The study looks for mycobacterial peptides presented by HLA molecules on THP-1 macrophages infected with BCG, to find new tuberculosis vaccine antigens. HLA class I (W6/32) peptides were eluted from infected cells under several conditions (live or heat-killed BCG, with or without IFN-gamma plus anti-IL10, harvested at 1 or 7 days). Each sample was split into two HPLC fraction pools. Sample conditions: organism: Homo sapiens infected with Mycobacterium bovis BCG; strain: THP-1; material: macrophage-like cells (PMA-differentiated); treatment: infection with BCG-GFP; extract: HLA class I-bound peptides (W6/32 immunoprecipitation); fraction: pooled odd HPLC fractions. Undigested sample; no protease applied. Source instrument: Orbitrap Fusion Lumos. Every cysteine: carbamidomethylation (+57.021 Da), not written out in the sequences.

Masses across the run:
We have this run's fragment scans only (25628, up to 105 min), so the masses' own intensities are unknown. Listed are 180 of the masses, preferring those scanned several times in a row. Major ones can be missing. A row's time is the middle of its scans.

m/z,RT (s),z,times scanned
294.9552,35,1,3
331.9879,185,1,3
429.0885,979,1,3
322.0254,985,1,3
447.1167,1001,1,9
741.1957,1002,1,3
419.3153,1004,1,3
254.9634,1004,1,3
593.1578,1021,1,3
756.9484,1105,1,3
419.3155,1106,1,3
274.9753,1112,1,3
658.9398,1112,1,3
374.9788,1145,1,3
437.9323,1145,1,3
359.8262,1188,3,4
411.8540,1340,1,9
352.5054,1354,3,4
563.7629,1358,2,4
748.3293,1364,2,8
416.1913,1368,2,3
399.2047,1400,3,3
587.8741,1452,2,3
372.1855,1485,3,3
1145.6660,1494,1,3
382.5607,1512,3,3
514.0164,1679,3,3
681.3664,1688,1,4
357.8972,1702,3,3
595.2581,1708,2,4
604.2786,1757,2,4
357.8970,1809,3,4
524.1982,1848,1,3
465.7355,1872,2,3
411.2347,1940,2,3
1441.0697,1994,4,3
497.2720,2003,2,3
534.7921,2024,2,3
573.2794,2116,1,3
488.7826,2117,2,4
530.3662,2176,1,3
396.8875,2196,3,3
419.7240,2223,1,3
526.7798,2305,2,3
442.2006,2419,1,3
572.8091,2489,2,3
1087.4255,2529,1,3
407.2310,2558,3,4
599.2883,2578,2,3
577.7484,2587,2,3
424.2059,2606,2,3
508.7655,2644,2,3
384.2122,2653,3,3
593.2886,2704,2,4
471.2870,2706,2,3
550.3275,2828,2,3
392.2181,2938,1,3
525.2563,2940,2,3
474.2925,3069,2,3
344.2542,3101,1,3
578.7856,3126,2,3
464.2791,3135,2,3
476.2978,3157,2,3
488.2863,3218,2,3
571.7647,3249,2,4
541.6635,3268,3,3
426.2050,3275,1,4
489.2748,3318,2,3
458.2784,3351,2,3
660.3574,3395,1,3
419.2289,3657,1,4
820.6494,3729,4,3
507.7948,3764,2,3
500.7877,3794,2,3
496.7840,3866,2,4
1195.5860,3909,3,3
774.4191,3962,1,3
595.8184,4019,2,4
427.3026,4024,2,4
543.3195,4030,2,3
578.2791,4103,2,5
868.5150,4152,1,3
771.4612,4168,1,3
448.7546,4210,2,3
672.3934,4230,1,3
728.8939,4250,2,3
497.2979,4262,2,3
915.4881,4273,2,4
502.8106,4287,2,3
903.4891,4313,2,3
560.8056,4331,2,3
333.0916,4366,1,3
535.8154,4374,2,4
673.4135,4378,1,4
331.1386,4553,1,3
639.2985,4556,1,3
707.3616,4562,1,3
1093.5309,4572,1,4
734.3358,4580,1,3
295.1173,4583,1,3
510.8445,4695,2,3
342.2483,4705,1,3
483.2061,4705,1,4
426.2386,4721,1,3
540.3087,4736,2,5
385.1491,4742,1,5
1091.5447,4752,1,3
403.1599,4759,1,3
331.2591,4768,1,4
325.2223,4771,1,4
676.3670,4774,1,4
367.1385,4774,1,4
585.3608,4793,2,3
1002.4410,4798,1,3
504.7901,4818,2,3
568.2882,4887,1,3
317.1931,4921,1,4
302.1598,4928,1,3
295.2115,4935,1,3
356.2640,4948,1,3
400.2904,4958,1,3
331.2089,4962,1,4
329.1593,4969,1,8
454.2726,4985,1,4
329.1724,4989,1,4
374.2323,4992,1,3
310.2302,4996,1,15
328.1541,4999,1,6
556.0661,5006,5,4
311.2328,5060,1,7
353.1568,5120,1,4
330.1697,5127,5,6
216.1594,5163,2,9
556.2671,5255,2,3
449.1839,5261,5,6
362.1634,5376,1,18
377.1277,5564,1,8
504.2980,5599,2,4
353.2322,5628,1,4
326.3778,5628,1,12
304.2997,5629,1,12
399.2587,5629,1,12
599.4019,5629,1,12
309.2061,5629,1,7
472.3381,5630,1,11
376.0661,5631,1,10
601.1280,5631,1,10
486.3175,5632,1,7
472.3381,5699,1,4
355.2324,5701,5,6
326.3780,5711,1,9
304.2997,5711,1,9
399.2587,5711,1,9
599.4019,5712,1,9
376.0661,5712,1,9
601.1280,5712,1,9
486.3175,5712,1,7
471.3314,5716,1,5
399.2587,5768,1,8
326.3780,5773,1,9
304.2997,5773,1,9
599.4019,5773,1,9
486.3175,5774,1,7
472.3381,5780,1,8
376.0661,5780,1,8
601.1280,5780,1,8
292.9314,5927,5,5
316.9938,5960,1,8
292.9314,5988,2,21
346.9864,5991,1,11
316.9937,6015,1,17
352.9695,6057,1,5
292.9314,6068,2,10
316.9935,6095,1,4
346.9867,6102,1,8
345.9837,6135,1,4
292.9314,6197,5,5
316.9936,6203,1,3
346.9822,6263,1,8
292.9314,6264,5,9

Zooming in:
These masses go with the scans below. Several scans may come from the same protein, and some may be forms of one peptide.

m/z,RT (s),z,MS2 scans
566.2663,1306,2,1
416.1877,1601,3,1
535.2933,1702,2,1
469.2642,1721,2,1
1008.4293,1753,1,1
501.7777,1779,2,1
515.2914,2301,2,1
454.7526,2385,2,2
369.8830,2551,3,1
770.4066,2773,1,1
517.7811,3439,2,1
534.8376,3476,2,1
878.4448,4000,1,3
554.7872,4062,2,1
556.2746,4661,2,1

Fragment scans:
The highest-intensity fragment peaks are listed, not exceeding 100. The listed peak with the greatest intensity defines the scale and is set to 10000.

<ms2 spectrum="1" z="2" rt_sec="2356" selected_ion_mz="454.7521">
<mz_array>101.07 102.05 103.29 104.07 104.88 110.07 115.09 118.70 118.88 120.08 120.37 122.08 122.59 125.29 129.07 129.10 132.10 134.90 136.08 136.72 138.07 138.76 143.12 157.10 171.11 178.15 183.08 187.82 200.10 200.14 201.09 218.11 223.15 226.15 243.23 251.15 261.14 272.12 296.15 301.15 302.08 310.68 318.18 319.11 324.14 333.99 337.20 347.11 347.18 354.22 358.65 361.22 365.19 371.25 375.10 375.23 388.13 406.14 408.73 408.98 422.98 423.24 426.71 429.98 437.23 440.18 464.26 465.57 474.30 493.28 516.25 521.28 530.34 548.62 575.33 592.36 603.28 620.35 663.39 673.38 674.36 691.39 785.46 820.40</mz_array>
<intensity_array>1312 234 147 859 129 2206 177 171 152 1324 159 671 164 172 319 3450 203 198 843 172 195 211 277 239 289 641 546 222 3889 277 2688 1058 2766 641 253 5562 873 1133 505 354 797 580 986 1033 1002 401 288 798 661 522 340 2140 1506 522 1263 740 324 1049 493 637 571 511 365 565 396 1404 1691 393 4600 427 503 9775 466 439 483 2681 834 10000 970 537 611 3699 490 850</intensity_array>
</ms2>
Call: HLNVGVAQA (very high)
From: Biogenesis of lysosome-related organelles complex 1 subunit 1 (BLOC1S1, P78537, Homo sapiens)
Fragment ions:
101.07 → immonium Q
110.07 → immonium H
129.10 → internal VG-CO
143.12 → internal VA-CO
157.10 → internal VG
171.11 → internal VA
200.10 → y2-H2O
201.09 → y2-NH3
218.11 → y2
223.15 → a2
251.15 → b2
261.14 → b5²⁺
272.12 → y3-NH3
310.68 → b6²⁺
337.20 → a3
347.18 → b3-H2O
365.19 → b3
464.26 → b4
493.28 → a5
521.28 → b5
592.36 → a6
620.35 → b6
663.39 → a7
673.38 → b7-H2O
674.36 → b7-NH3
691.39 → b7

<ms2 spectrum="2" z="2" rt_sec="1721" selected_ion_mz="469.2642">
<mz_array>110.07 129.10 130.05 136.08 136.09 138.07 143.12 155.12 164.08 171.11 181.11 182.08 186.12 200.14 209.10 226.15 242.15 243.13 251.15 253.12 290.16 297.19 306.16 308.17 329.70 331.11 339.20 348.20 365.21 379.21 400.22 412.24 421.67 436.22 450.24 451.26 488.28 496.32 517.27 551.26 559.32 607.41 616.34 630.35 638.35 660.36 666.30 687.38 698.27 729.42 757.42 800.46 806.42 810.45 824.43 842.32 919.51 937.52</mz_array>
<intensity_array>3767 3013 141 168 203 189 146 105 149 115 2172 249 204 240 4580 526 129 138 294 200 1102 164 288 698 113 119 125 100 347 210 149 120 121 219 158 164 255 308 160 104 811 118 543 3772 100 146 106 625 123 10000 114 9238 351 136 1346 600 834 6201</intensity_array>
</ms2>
Call: HAVAAAREL (very high)
From: SH2B adapter protein 3 (SH2B3, Q9UQQ2, Homo sapiens)
Fragment ions:
110.07 → immonium H
143.12 → internal AV-CO
171.11 → internal AV
181.11 → a2
209.10 → b2
242.15 → internal AVA
243.13 → y2-H2O
290.16 → b3-H2O
308.17 → b3
339.20 → b7²⁺
365.21 → y7²⁺
379.21 → b4
400.22 → y3-NH3
450.24 → b5
488.28 → y4
559.32 → y5
630.35 → y6
660.36 → b7-NH3
729.42 → y7
800.46 → y8
806.42 → b8
937.52 → p

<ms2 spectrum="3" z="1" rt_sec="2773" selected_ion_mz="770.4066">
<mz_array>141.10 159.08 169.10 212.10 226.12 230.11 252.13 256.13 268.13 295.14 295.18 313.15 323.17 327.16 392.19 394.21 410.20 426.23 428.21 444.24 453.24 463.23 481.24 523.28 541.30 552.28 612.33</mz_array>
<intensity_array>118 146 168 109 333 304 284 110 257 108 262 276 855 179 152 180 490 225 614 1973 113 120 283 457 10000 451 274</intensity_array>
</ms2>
Call: SAAPPGASL (very high)
From: Androgen receptor (AR, P10275, Homo sapiens)
Fragment ions:
141.10 → internal AP-CO
159.08 → b2
169.10 → internal AP
226.12 → internal PGA
230.11 → b3
252.13 → internal PPG
313.15 → internal PGAS
323.17 → internal APPG
327.16 → b4
410.20 → internal PPGAS
426.23 → y5-H2O
444.24 → y5
453.24 → a6
463.23 → b6-H2O
481.24 → b6
541.30 → y6
552.28 → b7
612.33 → y7

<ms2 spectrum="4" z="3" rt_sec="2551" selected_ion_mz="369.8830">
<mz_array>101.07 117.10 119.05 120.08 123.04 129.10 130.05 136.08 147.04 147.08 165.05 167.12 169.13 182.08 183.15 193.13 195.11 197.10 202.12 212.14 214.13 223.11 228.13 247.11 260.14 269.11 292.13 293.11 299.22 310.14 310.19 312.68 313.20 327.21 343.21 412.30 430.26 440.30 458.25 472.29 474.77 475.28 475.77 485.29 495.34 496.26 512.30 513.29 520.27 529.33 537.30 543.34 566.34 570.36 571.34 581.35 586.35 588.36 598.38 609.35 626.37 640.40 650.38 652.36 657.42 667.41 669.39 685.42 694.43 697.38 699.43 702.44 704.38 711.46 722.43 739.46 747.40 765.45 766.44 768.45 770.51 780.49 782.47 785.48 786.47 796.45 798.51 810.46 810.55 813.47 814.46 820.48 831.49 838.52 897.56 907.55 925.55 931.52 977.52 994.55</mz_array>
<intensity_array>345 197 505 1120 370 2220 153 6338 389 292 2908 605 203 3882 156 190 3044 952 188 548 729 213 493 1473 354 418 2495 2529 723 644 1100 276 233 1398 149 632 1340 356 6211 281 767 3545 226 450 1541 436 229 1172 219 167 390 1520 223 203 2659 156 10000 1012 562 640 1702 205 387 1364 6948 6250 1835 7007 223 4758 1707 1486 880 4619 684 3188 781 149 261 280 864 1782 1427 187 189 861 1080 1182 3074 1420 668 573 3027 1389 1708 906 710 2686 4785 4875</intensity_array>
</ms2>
Call: LGRLMKVQY (very high)
From: Vacuolar protein sorting-associated protein 52 homolog (VPS52, Q8N1B4, Homo sapiens)
Fragment ions:
101.07 → immonium Q
136.08 → immonium Y
182.08 → y1
212.14 → b4-NH3²⁺
292.13 → y2-H2O
293.11 → y2-NH3
299.22 → a3
310.14 → y2
310.19 → b3-NH3
327.21 → b3
412.30 → a4
440.30 → b4
458.25 → internal GRLM
472.29 → internal LMKV
520.27 → y4-NH3
529.33 → internal RLMK
537.30 → y4
543.34 → a5
571.34 → b5
699.43 → b6
770.51 → a7
780.49 → b7-H2O
798.51 → b7
977.52 → y8-NH3
994.55 → y8

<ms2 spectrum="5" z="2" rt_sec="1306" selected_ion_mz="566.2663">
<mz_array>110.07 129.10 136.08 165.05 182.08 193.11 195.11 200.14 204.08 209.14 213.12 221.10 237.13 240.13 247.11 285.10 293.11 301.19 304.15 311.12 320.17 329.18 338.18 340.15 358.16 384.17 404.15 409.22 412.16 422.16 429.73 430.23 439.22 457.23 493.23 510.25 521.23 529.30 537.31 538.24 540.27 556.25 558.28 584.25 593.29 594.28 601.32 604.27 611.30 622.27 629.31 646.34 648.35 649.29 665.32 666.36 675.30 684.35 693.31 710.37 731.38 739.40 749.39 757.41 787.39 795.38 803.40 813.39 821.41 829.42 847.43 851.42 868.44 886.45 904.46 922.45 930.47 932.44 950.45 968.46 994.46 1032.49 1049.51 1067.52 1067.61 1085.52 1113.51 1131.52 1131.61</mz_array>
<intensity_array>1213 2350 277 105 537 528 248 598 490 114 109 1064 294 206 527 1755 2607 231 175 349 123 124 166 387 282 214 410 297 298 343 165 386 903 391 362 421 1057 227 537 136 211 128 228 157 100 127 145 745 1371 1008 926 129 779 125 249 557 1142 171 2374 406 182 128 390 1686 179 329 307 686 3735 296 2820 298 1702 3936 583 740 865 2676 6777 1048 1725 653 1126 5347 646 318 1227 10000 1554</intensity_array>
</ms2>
Call: HM[+15.9949]HVTAKEY (very high)
From: Translation initiation factor eIF2B subunit epsilon (EIF2B5, Q13144, Homo sapiens)
Fragment ions:
110.07 → immonium H
136.08 → immonium Y
182.08 → y1
200.14 → internal AK
209.14 → internal HV-CO
221.10 → b2-CH4SO
237.13 → internal HV
285.10 → b2
293.11 → y2-H2O
301.19 → internal TAK
311.12 → y2
320.17 → internal HVT-H2O
329.18 → internal AKE
338.18 → internal HVT
358.16 → b3-CH4SO
384.17 → internal M[+15.9949]HV
404.15 → b3-H2O
409.22 → internal HVTA
422.16 → b3
430.23 → internal TAKE
439.22 → y3
457.23 → b4-CH4SO
493.23 → y4-NH3
510.25 → y4
521.23 → b4
558.28 → b5-CH4SO
593.29 → y5-H2O
594.28 → a5
604.27 → b5-H2O
611.30 → y5
622.27 → b5
629.31 → b6-CH4SO
665.32 → a6
675.30 → b6-H2O
693.31 → b6
710.37 → y6
757.41 → b7-CH4SO
803.40 → b7-H2O
821.41 → b7
829.42 → y7-H2O
847.43 → y7
886.45 → b8-CH4SO
922.45 → a8
930.47 → y8-CH4SO
932.44 → b8-H2O
950.45 → b8
994.46 → y8
1131.52 → p

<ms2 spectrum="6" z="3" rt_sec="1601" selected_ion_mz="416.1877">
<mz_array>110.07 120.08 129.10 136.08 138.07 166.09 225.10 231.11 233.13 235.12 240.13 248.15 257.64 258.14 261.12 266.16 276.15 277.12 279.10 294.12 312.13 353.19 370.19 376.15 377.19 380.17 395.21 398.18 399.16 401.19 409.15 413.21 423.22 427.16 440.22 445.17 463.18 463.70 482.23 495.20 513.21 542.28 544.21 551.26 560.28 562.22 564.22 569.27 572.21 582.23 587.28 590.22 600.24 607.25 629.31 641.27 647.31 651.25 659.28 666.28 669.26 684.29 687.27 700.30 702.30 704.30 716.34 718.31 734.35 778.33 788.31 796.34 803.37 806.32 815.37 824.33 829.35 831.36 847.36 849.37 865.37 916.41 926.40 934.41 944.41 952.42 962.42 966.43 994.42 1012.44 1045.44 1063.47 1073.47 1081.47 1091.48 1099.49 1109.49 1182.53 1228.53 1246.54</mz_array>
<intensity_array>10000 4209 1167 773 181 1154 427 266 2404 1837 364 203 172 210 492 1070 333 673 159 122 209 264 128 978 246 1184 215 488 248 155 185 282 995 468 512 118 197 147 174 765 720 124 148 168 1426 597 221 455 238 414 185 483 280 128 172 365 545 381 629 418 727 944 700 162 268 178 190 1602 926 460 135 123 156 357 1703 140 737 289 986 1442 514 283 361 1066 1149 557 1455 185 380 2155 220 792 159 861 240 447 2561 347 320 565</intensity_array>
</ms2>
Call: HPYDSSHKEF (very high)
From: NFX1-type zinc finger-containing protein 1 (ZNFX1, Q9P2E3, Homo sapiens)
Fragment ions:
110.07 → immonium H
120.08 → immonium F
136.08 → immonium Y
166.09 → y1
225.10 → internal SH
233.13 → internal PY-CO
235.12 → b2
240.13 → internal KE-H2O
258.14 → internal KE
261.12 → internal PY
266.16 → internal HK
277.12 → y2-H2O
279.10 → internal YD
294.12 → internal SSH-H2O
312.13 → internal SSH
353.19 → internal SHK
370.19 → a3
376.15 → internal PYD
377.19 → internal HKE-H2O
380.17 → b3-H2O
395.21 → internal HKE
398.18 → b3
423.22 → y3
427.16 → internal DSSH
440.22 → internal SSHK
463.18 → internal PYDS
482.23 → internal SHKE
495.20 → b4-H2O
513.21 → b4
560.28 → y4
582.23 → b5-H2O
600.24 → b5
629.31 → y5-H2O
647.31 → y5
659.28 → a6
669.26 → b6-H2O
687.27 → b6
716.34 → y6-H2O
734.35 → y6
806.32 → b7-H2O
824.33 → b7
831.36 → y7-H2O
849.37 → y7
934.41 → b8-H2O
952.42 → b8
994.42 → y8-H2O
1012.44 → y8
1081.47 → b9
1091.48 → y9-H2O
1109.49 → y9
1246.54 → p

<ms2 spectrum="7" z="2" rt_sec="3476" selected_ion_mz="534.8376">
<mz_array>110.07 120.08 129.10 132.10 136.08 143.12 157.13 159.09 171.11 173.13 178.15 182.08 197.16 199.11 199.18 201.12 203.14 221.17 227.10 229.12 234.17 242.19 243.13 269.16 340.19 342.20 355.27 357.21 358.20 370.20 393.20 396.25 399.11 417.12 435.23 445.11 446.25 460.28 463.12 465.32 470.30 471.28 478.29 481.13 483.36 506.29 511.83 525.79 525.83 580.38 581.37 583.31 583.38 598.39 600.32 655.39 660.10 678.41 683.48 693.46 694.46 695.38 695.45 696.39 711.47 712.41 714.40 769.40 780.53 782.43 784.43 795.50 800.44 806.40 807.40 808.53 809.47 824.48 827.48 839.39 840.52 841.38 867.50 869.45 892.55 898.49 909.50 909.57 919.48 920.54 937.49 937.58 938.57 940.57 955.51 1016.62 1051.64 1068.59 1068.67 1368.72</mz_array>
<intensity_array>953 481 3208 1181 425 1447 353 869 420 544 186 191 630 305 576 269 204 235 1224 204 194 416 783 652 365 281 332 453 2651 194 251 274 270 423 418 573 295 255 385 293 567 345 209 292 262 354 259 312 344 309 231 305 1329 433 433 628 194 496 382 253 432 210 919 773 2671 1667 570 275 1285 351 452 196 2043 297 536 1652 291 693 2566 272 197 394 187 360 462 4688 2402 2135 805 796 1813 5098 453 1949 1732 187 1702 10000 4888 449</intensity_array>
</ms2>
Call: KLLKDLPEL (very high)
From: Programmed cell death protein 4 (PDCD4, Q53EL6, Homo sapiens)
Fragment ions:
132.10 → y1
242.19 → b2
243.13 → y2-H2O
340.19 → y3-H2O
355.27 → b3
357.21 → internal LKD
358.20 → y3
396.25 → b7-NH3²⁺
460.28 → b8-H2O²⁺
470.30 → internal LLKD
471.28 → y4
483.36 → b4
525.83 → p-H2O²⁺
580.38 → b5-H2O
581.37 → b5-NH3
598.39 → b5
683.48 → a6
693.46 → b6-H2O
694.46 → b6-NH3
696.39 → y6-H2O
711.47 → b6
714.40 → y6
780.53 → a7
808.53 → b7
809.47 → y7-H2O
827.48 → y7
909.57 → a8
920.54 → b8-NH3
937.58 → b8
940.57 → y8
1068.67 → p

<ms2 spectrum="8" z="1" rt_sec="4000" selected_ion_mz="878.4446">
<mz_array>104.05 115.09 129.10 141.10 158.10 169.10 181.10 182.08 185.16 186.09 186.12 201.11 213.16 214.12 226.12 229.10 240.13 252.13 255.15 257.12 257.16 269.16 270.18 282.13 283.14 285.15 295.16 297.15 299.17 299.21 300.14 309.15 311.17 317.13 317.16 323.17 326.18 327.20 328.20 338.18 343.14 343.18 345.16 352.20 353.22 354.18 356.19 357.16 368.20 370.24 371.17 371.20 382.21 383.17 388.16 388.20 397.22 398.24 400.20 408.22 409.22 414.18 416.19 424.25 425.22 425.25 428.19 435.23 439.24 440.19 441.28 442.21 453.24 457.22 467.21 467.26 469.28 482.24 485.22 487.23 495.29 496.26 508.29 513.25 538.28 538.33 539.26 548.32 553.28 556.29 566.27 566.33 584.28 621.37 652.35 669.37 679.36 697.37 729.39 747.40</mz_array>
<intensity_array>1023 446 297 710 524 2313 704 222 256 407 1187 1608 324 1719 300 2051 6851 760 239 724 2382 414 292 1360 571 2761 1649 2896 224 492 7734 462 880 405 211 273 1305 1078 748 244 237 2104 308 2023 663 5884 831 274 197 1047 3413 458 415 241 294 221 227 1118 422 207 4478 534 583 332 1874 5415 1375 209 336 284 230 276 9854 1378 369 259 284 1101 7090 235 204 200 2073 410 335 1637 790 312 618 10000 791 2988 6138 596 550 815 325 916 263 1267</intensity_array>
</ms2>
Call: MPAAGGVLY (very high)
From: Hepatocyte growth factor-regulated tyrosine kinase substrate (HGS, O14964, Homo sapiens)
Fragment ions:
104.05 → immonium M
182.08 → y1
186.09 → internal AGG
201.11 → a2
214.12 → internal GGV
229.10 → b2
240.13 → internal PAA
257.12 → internal AAGG
270.18 → internal GVL
285.15 → internal AGGV
295.16 → y2
297.15 → internal PAAG
300.14 → b3
327.20 → internal GGVL
343.18 → a4
354.18 → internal PAAGG
371.17 → b4
400.20 → a5
428.19 → b5
453.24 → internal PAAGGV
457.22 → a6
467.21 → b6-H2O
485.22 → b6
556.29 → a7
566.27 → b7-H2O
584.28 → b7
669.37 → a8
679.36 → b8-H2O
697.37 → b8
747.40 → y8

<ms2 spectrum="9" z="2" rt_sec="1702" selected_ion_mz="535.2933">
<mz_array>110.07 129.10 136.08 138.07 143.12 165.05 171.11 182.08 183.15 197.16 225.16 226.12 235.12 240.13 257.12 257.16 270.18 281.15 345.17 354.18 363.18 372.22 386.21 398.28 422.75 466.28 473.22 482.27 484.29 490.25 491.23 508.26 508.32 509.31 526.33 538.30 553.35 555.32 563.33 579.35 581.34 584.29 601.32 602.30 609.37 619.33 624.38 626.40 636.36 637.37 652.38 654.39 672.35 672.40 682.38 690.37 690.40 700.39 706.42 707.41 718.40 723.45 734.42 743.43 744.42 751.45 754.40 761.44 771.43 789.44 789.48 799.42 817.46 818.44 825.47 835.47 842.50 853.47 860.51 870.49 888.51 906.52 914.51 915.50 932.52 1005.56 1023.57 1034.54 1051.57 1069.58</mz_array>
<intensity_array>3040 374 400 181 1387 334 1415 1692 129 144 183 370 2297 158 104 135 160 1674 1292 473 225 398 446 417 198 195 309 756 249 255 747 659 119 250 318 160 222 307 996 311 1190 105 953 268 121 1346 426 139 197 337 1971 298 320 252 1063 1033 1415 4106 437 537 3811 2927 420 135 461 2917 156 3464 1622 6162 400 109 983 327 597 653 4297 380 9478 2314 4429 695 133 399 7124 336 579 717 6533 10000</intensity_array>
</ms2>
Call: HPQQKVAVY (very high)
From: Tumor necrosis factor receptor type 1-associated DEATH domain protein (TRADD, Q15628, Homo sapiens)
Fragment ions:
110.07 → immonium H
136.08 → immonium Y
143.12 → internal VA-CO
171.11 → internal VA
182.08 → y1
226.12 → internal PQ
235.12 → b2
257.12 → internal QQ
257.16 → internal QK
270.18 → internal VAV
281.15 → y2
345.17 → b3-H2O
354.18 → internal PQQ
363.18 → b3
386.21 → b7-H2O²⁺
398.28 → internal KVAV
473.22 → b4-H2O
482.27 → internal PQQK
484.29 → internal QQKV
491.23 → b4
579.35 → y5
581.34 → internal PQQKV
601.32 → b5-H2O
602.30 → b5-NH3
619.33 → b5
652.38 → internal PQQKVA
690.40 → a6
700.39 → b6-H2O
707.41 → y6
718.40 → b6
761.44 → a7
771.43 → b7-H2O
789.44 → b7
818.44 → y7-NH3
835.47 → y7
860.51 → a8
870.49 → b8-H2O
888.51 → b8
932.52 → y8
1069.58 → p

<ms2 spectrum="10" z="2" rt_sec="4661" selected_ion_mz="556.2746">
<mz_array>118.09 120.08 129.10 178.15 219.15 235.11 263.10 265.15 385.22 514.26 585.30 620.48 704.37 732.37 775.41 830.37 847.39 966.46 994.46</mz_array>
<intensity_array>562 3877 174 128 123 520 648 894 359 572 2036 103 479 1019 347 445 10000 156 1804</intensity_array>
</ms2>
Call: RLDEAFDFV (very high)
From: Dual specificity protein phosphatase 2 (DUSP2, Q05923, Homo sapiens)
Fragment ions:
118.09 → y1
120.08 → immonium F
235.11 → internal FD-CO
263.10 → internal FD
265.15 → y2
385.22 → b3
514.26 → b4
585.30 → b5
704.37 → a6
732.37 → b6
830.37 → b7-NH3
847.39 → b7
966.46 → a8
994.46 → b8

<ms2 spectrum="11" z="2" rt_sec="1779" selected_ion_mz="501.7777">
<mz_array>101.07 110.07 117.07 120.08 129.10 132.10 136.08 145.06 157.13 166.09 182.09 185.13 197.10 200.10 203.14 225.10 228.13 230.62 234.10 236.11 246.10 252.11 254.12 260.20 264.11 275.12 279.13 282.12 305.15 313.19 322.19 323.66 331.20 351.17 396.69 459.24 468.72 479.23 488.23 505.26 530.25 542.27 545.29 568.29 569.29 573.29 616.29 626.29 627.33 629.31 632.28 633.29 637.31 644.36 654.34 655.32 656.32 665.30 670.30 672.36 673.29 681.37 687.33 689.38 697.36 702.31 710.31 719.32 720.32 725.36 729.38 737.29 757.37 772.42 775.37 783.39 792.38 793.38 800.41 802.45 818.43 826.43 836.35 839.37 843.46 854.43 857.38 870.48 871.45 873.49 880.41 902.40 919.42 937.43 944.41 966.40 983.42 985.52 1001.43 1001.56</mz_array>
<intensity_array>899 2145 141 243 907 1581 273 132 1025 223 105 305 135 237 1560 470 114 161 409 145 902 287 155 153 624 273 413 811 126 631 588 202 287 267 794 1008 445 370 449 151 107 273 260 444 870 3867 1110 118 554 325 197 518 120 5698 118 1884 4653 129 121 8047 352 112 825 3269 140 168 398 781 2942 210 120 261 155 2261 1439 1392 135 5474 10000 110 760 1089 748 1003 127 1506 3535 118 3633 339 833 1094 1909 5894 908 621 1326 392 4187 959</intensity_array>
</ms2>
Call: ALHHNVQAL (very high)
From: GTP-binding protein RAD (RRAD, P55042, Homo sapiens)
Fragment ions:
101.07 → immonium Q
110.07 → immonium H
132.10 → y1
157.13 → a2
185.13 → b2
203.14 → y2
313.19 → y3-H2O
322.19 → b3
331.20 → y3
351.17 → internal HNV
459.24 → b4
479.23 → internal HNVQ
488.23 → internal HHNV
545.29 → a5
573.29 → b5
644.36 → a6
654.34 → b6-H2O
672.36 → b6
681.37 → y6
772.42 → a7
783.39 → b7-NH3
800.41 → b7
818.43 → y7
843.46 → a8
854.43 → b8-NH3
871.45 → b8

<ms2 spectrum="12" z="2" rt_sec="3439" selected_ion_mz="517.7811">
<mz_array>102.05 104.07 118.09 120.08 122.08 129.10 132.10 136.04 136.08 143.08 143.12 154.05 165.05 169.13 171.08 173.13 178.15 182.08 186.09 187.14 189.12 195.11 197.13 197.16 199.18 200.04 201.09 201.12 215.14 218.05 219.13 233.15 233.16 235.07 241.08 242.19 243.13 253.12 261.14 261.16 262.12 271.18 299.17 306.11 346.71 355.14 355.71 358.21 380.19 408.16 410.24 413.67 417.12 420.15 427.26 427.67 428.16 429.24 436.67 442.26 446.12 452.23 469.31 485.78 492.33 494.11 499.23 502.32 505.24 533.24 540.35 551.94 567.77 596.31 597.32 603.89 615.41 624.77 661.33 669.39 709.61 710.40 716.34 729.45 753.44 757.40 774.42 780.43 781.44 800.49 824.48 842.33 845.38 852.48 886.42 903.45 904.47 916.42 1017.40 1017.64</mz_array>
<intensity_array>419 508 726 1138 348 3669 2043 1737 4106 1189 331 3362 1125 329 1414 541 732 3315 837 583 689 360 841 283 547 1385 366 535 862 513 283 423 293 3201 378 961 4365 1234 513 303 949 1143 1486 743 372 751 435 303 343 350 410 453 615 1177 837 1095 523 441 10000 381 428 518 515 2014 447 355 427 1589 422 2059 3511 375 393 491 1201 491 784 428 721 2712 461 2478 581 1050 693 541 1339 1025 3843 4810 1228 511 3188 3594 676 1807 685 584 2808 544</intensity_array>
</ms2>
Call: SM[+15.9949]ANLKIEL (very high)
From: Protein WWC2 (WWC2, Q6AWC2, Homo sapiens)
Fragment ions:
102.05 → immonium E
132.10 → y1
171.08 → b2-CH4SO
235.07 → b2
243.13 → y2-H2O
261.14 → y2
299.17 → internal ANL
306.11 → b3
420.15 → b4
427.26 → internal ANLK
452.23 → b8²⁺
469.31 → internal NLKI
485.78 → p-CH4SO²⁺
502.32 → y4
505.24 → a5
533.24 → b5
615.41 → y5
661.33 → b6
729.45 → y6
757.40 → b7-NH3
774.42 → b7
800.49 → y7
886.42 → b8-NH3
903.45 → b8

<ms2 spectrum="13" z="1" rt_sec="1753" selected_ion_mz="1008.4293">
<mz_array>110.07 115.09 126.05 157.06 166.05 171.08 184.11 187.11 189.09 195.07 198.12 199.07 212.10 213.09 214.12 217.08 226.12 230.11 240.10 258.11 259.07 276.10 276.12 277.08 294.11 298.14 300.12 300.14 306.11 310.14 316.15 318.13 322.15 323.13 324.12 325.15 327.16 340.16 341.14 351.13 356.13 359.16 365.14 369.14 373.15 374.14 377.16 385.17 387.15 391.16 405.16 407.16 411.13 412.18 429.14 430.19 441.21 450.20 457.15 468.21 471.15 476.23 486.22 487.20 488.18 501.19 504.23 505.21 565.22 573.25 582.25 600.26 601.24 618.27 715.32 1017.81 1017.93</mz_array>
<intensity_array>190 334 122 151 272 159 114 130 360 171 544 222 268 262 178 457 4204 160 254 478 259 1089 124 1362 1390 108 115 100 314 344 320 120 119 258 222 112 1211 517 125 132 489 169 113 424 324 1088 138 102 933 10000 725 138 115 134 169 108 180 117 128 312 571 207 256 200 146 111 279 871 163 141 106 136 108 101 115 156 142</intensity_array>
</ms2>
Call: STSEVNPQM[+15.9949] (very high)
From: Serine/threonine-protein kinase LATS1 (LATS1, O95835, Homo sapiens)
Fragment ions:
166.05 → y1
184.11 → internal NP-CO
189.09 → b2
198.12 → internal PQ-CO
199.07 → internal SE-H2O
212.10 → internal NP
214.12 → internal VN
217.08 → internal SE
226.12 → internal PQ
230.11 → y2-CH4SO
276.10 → y2-H2O
276.12 → b3
294.11 → y2
298.14 → internal SEV-H2O
300.12 → internal TSE-H2O
316.15 → internal SEV
318.13 → internal TSE
327.16 → y3-CH4SO
340.16 → internal NPQ
373.15 → y3-H2O
377.16 → a4
387.15 → b4-H2O
391.16 → y3
405.16 → b4
430.19 → internal SEVN
441.21 → y4-CH4SO
476.23 → a5
486.22 → b5-H2O
487.20 → y4-H2O
488.18 → y4-NH3
504.23 → b5
505.21 → y4
600.26 → b6-H2O
601.24 → b6-NH3
618.27 → b6
715.32 → b7

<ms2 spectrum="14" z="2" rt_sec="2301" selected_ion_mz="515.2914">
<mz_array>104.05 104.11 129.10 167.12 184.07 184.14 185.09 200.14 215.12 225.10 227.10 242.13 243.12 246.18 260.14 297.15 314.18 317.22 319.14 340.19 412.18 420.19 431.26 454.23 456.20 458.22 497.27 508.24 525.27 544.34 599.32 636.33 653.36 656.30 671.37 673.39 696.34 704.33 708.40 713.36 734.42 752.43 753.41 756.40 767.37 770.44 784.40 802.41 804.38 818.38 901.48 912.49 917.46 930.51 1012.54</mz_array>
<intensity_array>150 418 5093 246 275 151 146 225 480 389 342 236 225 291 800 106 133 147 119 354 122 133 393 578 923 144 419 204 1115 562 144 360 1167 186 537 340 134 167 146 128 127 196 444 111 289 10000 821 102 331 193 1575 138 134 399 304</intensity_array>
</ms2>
Call: KMPEINAKV (very high)
From: Homocysteine-responsive endoplasmic reticulum-resident ubiquitin-like domain member 1 protein (HERPUD1, Q15011, Homo sapiens)
Fragment ions:
104.05 → immonium M
200.14 → internal AK
227.10 → internal PE
242.13 → b2-H2O
243.12 → b2-NH3
246.18 → y2
260.14 → b2
314.18 → internal NAK
317.22 → y3
340.19 → internal PEI
431.26 → y4
454.23 → internal PEIN
525.27 → internal PEINA
544.34 → y5
599.32 → b5
653.36 → internal PEINAK
673.39 → y6
696.34 → b6-NH3
713.36 → b6
752.43 → y7-H2O
753.41 → y7-NH3
756.40 → a7
767.37 → b7-NH3
770.44 → y7
784.40 → b7
901.48 → y8
912.49 → b8

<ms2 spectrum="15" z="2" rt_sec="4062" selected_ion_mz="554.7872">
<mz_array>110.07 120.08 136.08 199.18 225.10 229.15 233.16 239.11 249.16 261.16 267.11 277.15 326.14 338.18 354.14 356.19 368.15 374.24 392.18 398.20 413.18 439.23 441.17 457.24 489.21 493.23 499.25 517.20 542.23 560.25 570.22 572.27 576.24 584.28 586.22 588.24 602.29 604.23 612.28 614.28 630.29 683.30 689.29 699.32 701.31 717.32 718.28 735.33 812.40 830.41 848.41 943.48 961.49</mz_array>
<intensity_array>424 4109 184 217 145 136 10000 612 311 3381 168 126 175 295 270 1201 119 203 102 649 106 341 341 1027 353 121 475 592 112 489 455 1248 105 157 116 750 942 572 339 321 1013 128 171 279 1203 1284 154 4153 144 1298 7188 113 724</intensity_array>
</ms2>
Call: FIIYDTHSL (very high)
From: Protein lifeguard 4 (TMBIM4, Q9HC24, Homo sapiens)
Fragment ions:
110.07 → immonium H
120.08 → immonium F
136.08 → immonium Y
225.10 → internal HS
233.16 → a2
239.11 → internal TH
249.16 → internal IY-CO
261.16 → b2
277.15 → internal IY
326.14 → internal THS
338.18 → y3-H2O
354.14 → internal DTH
356.19 → y3
374.24 → b3
392.18 → internal IYD
439.23 → y4-H2O
441.17 → internal DTHS
457.24 → y4
493.23 → internal IYDT
517.20 → internal YDTH
572.27 → y5
717.32 → y6-H2O
735.33 → y6
830.41 → y7-H2O
848.41 → y7
943.48 → y8-H2O
Probably mixed in: FIFSDTHEL, 2+, precursor 554.77. Ions: y3 398.20, y4 499.25, y5 614.28, y6 701.31

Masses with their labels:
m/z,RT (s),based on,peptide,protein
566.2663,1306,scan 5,HM[+15.9949]HVTAKEY,EIF2B5
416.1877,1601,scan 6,HPYDSSHKEF,ZNFX1
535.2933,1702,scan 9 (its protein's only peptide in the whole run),HPQQKVAVY,TRADD (rests on one peptide)
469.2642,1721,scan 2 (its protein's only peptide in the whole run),HAVAAAREL,SH2B3 (rests on one peptide)
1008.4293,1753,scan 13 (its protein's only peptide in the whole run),STSEVNPQM[+15.9949],LATS1 (rests on one peptide)
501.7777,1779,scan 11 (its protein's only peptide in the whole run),ALHHNVQAL,RRAD (rests on one peptide)
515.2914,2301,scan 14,KMPEINAKV,HERPUD1
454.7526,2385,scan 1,HLNVGVAQA,BLOC1S1
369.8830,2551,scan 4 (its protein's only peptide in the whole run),LGRLMKVQY,VPS52 (rests on one peptide)
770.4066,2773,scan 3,SAAPPGASL,AR
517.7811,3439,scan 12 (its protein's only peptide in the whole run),SM[+15.9949]ANLKIEL,WWC2 (rests on one peptide)
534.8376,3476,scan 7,KLLKDLPEL,PDCD4
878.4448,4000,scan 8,MPAAGGVLY,HGS
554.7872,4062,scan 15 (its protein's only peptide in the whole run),FIIYDTHSL,TMBIM4 (rests on one peptide)
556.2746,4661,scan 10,RLDEAFDFV,DUSP2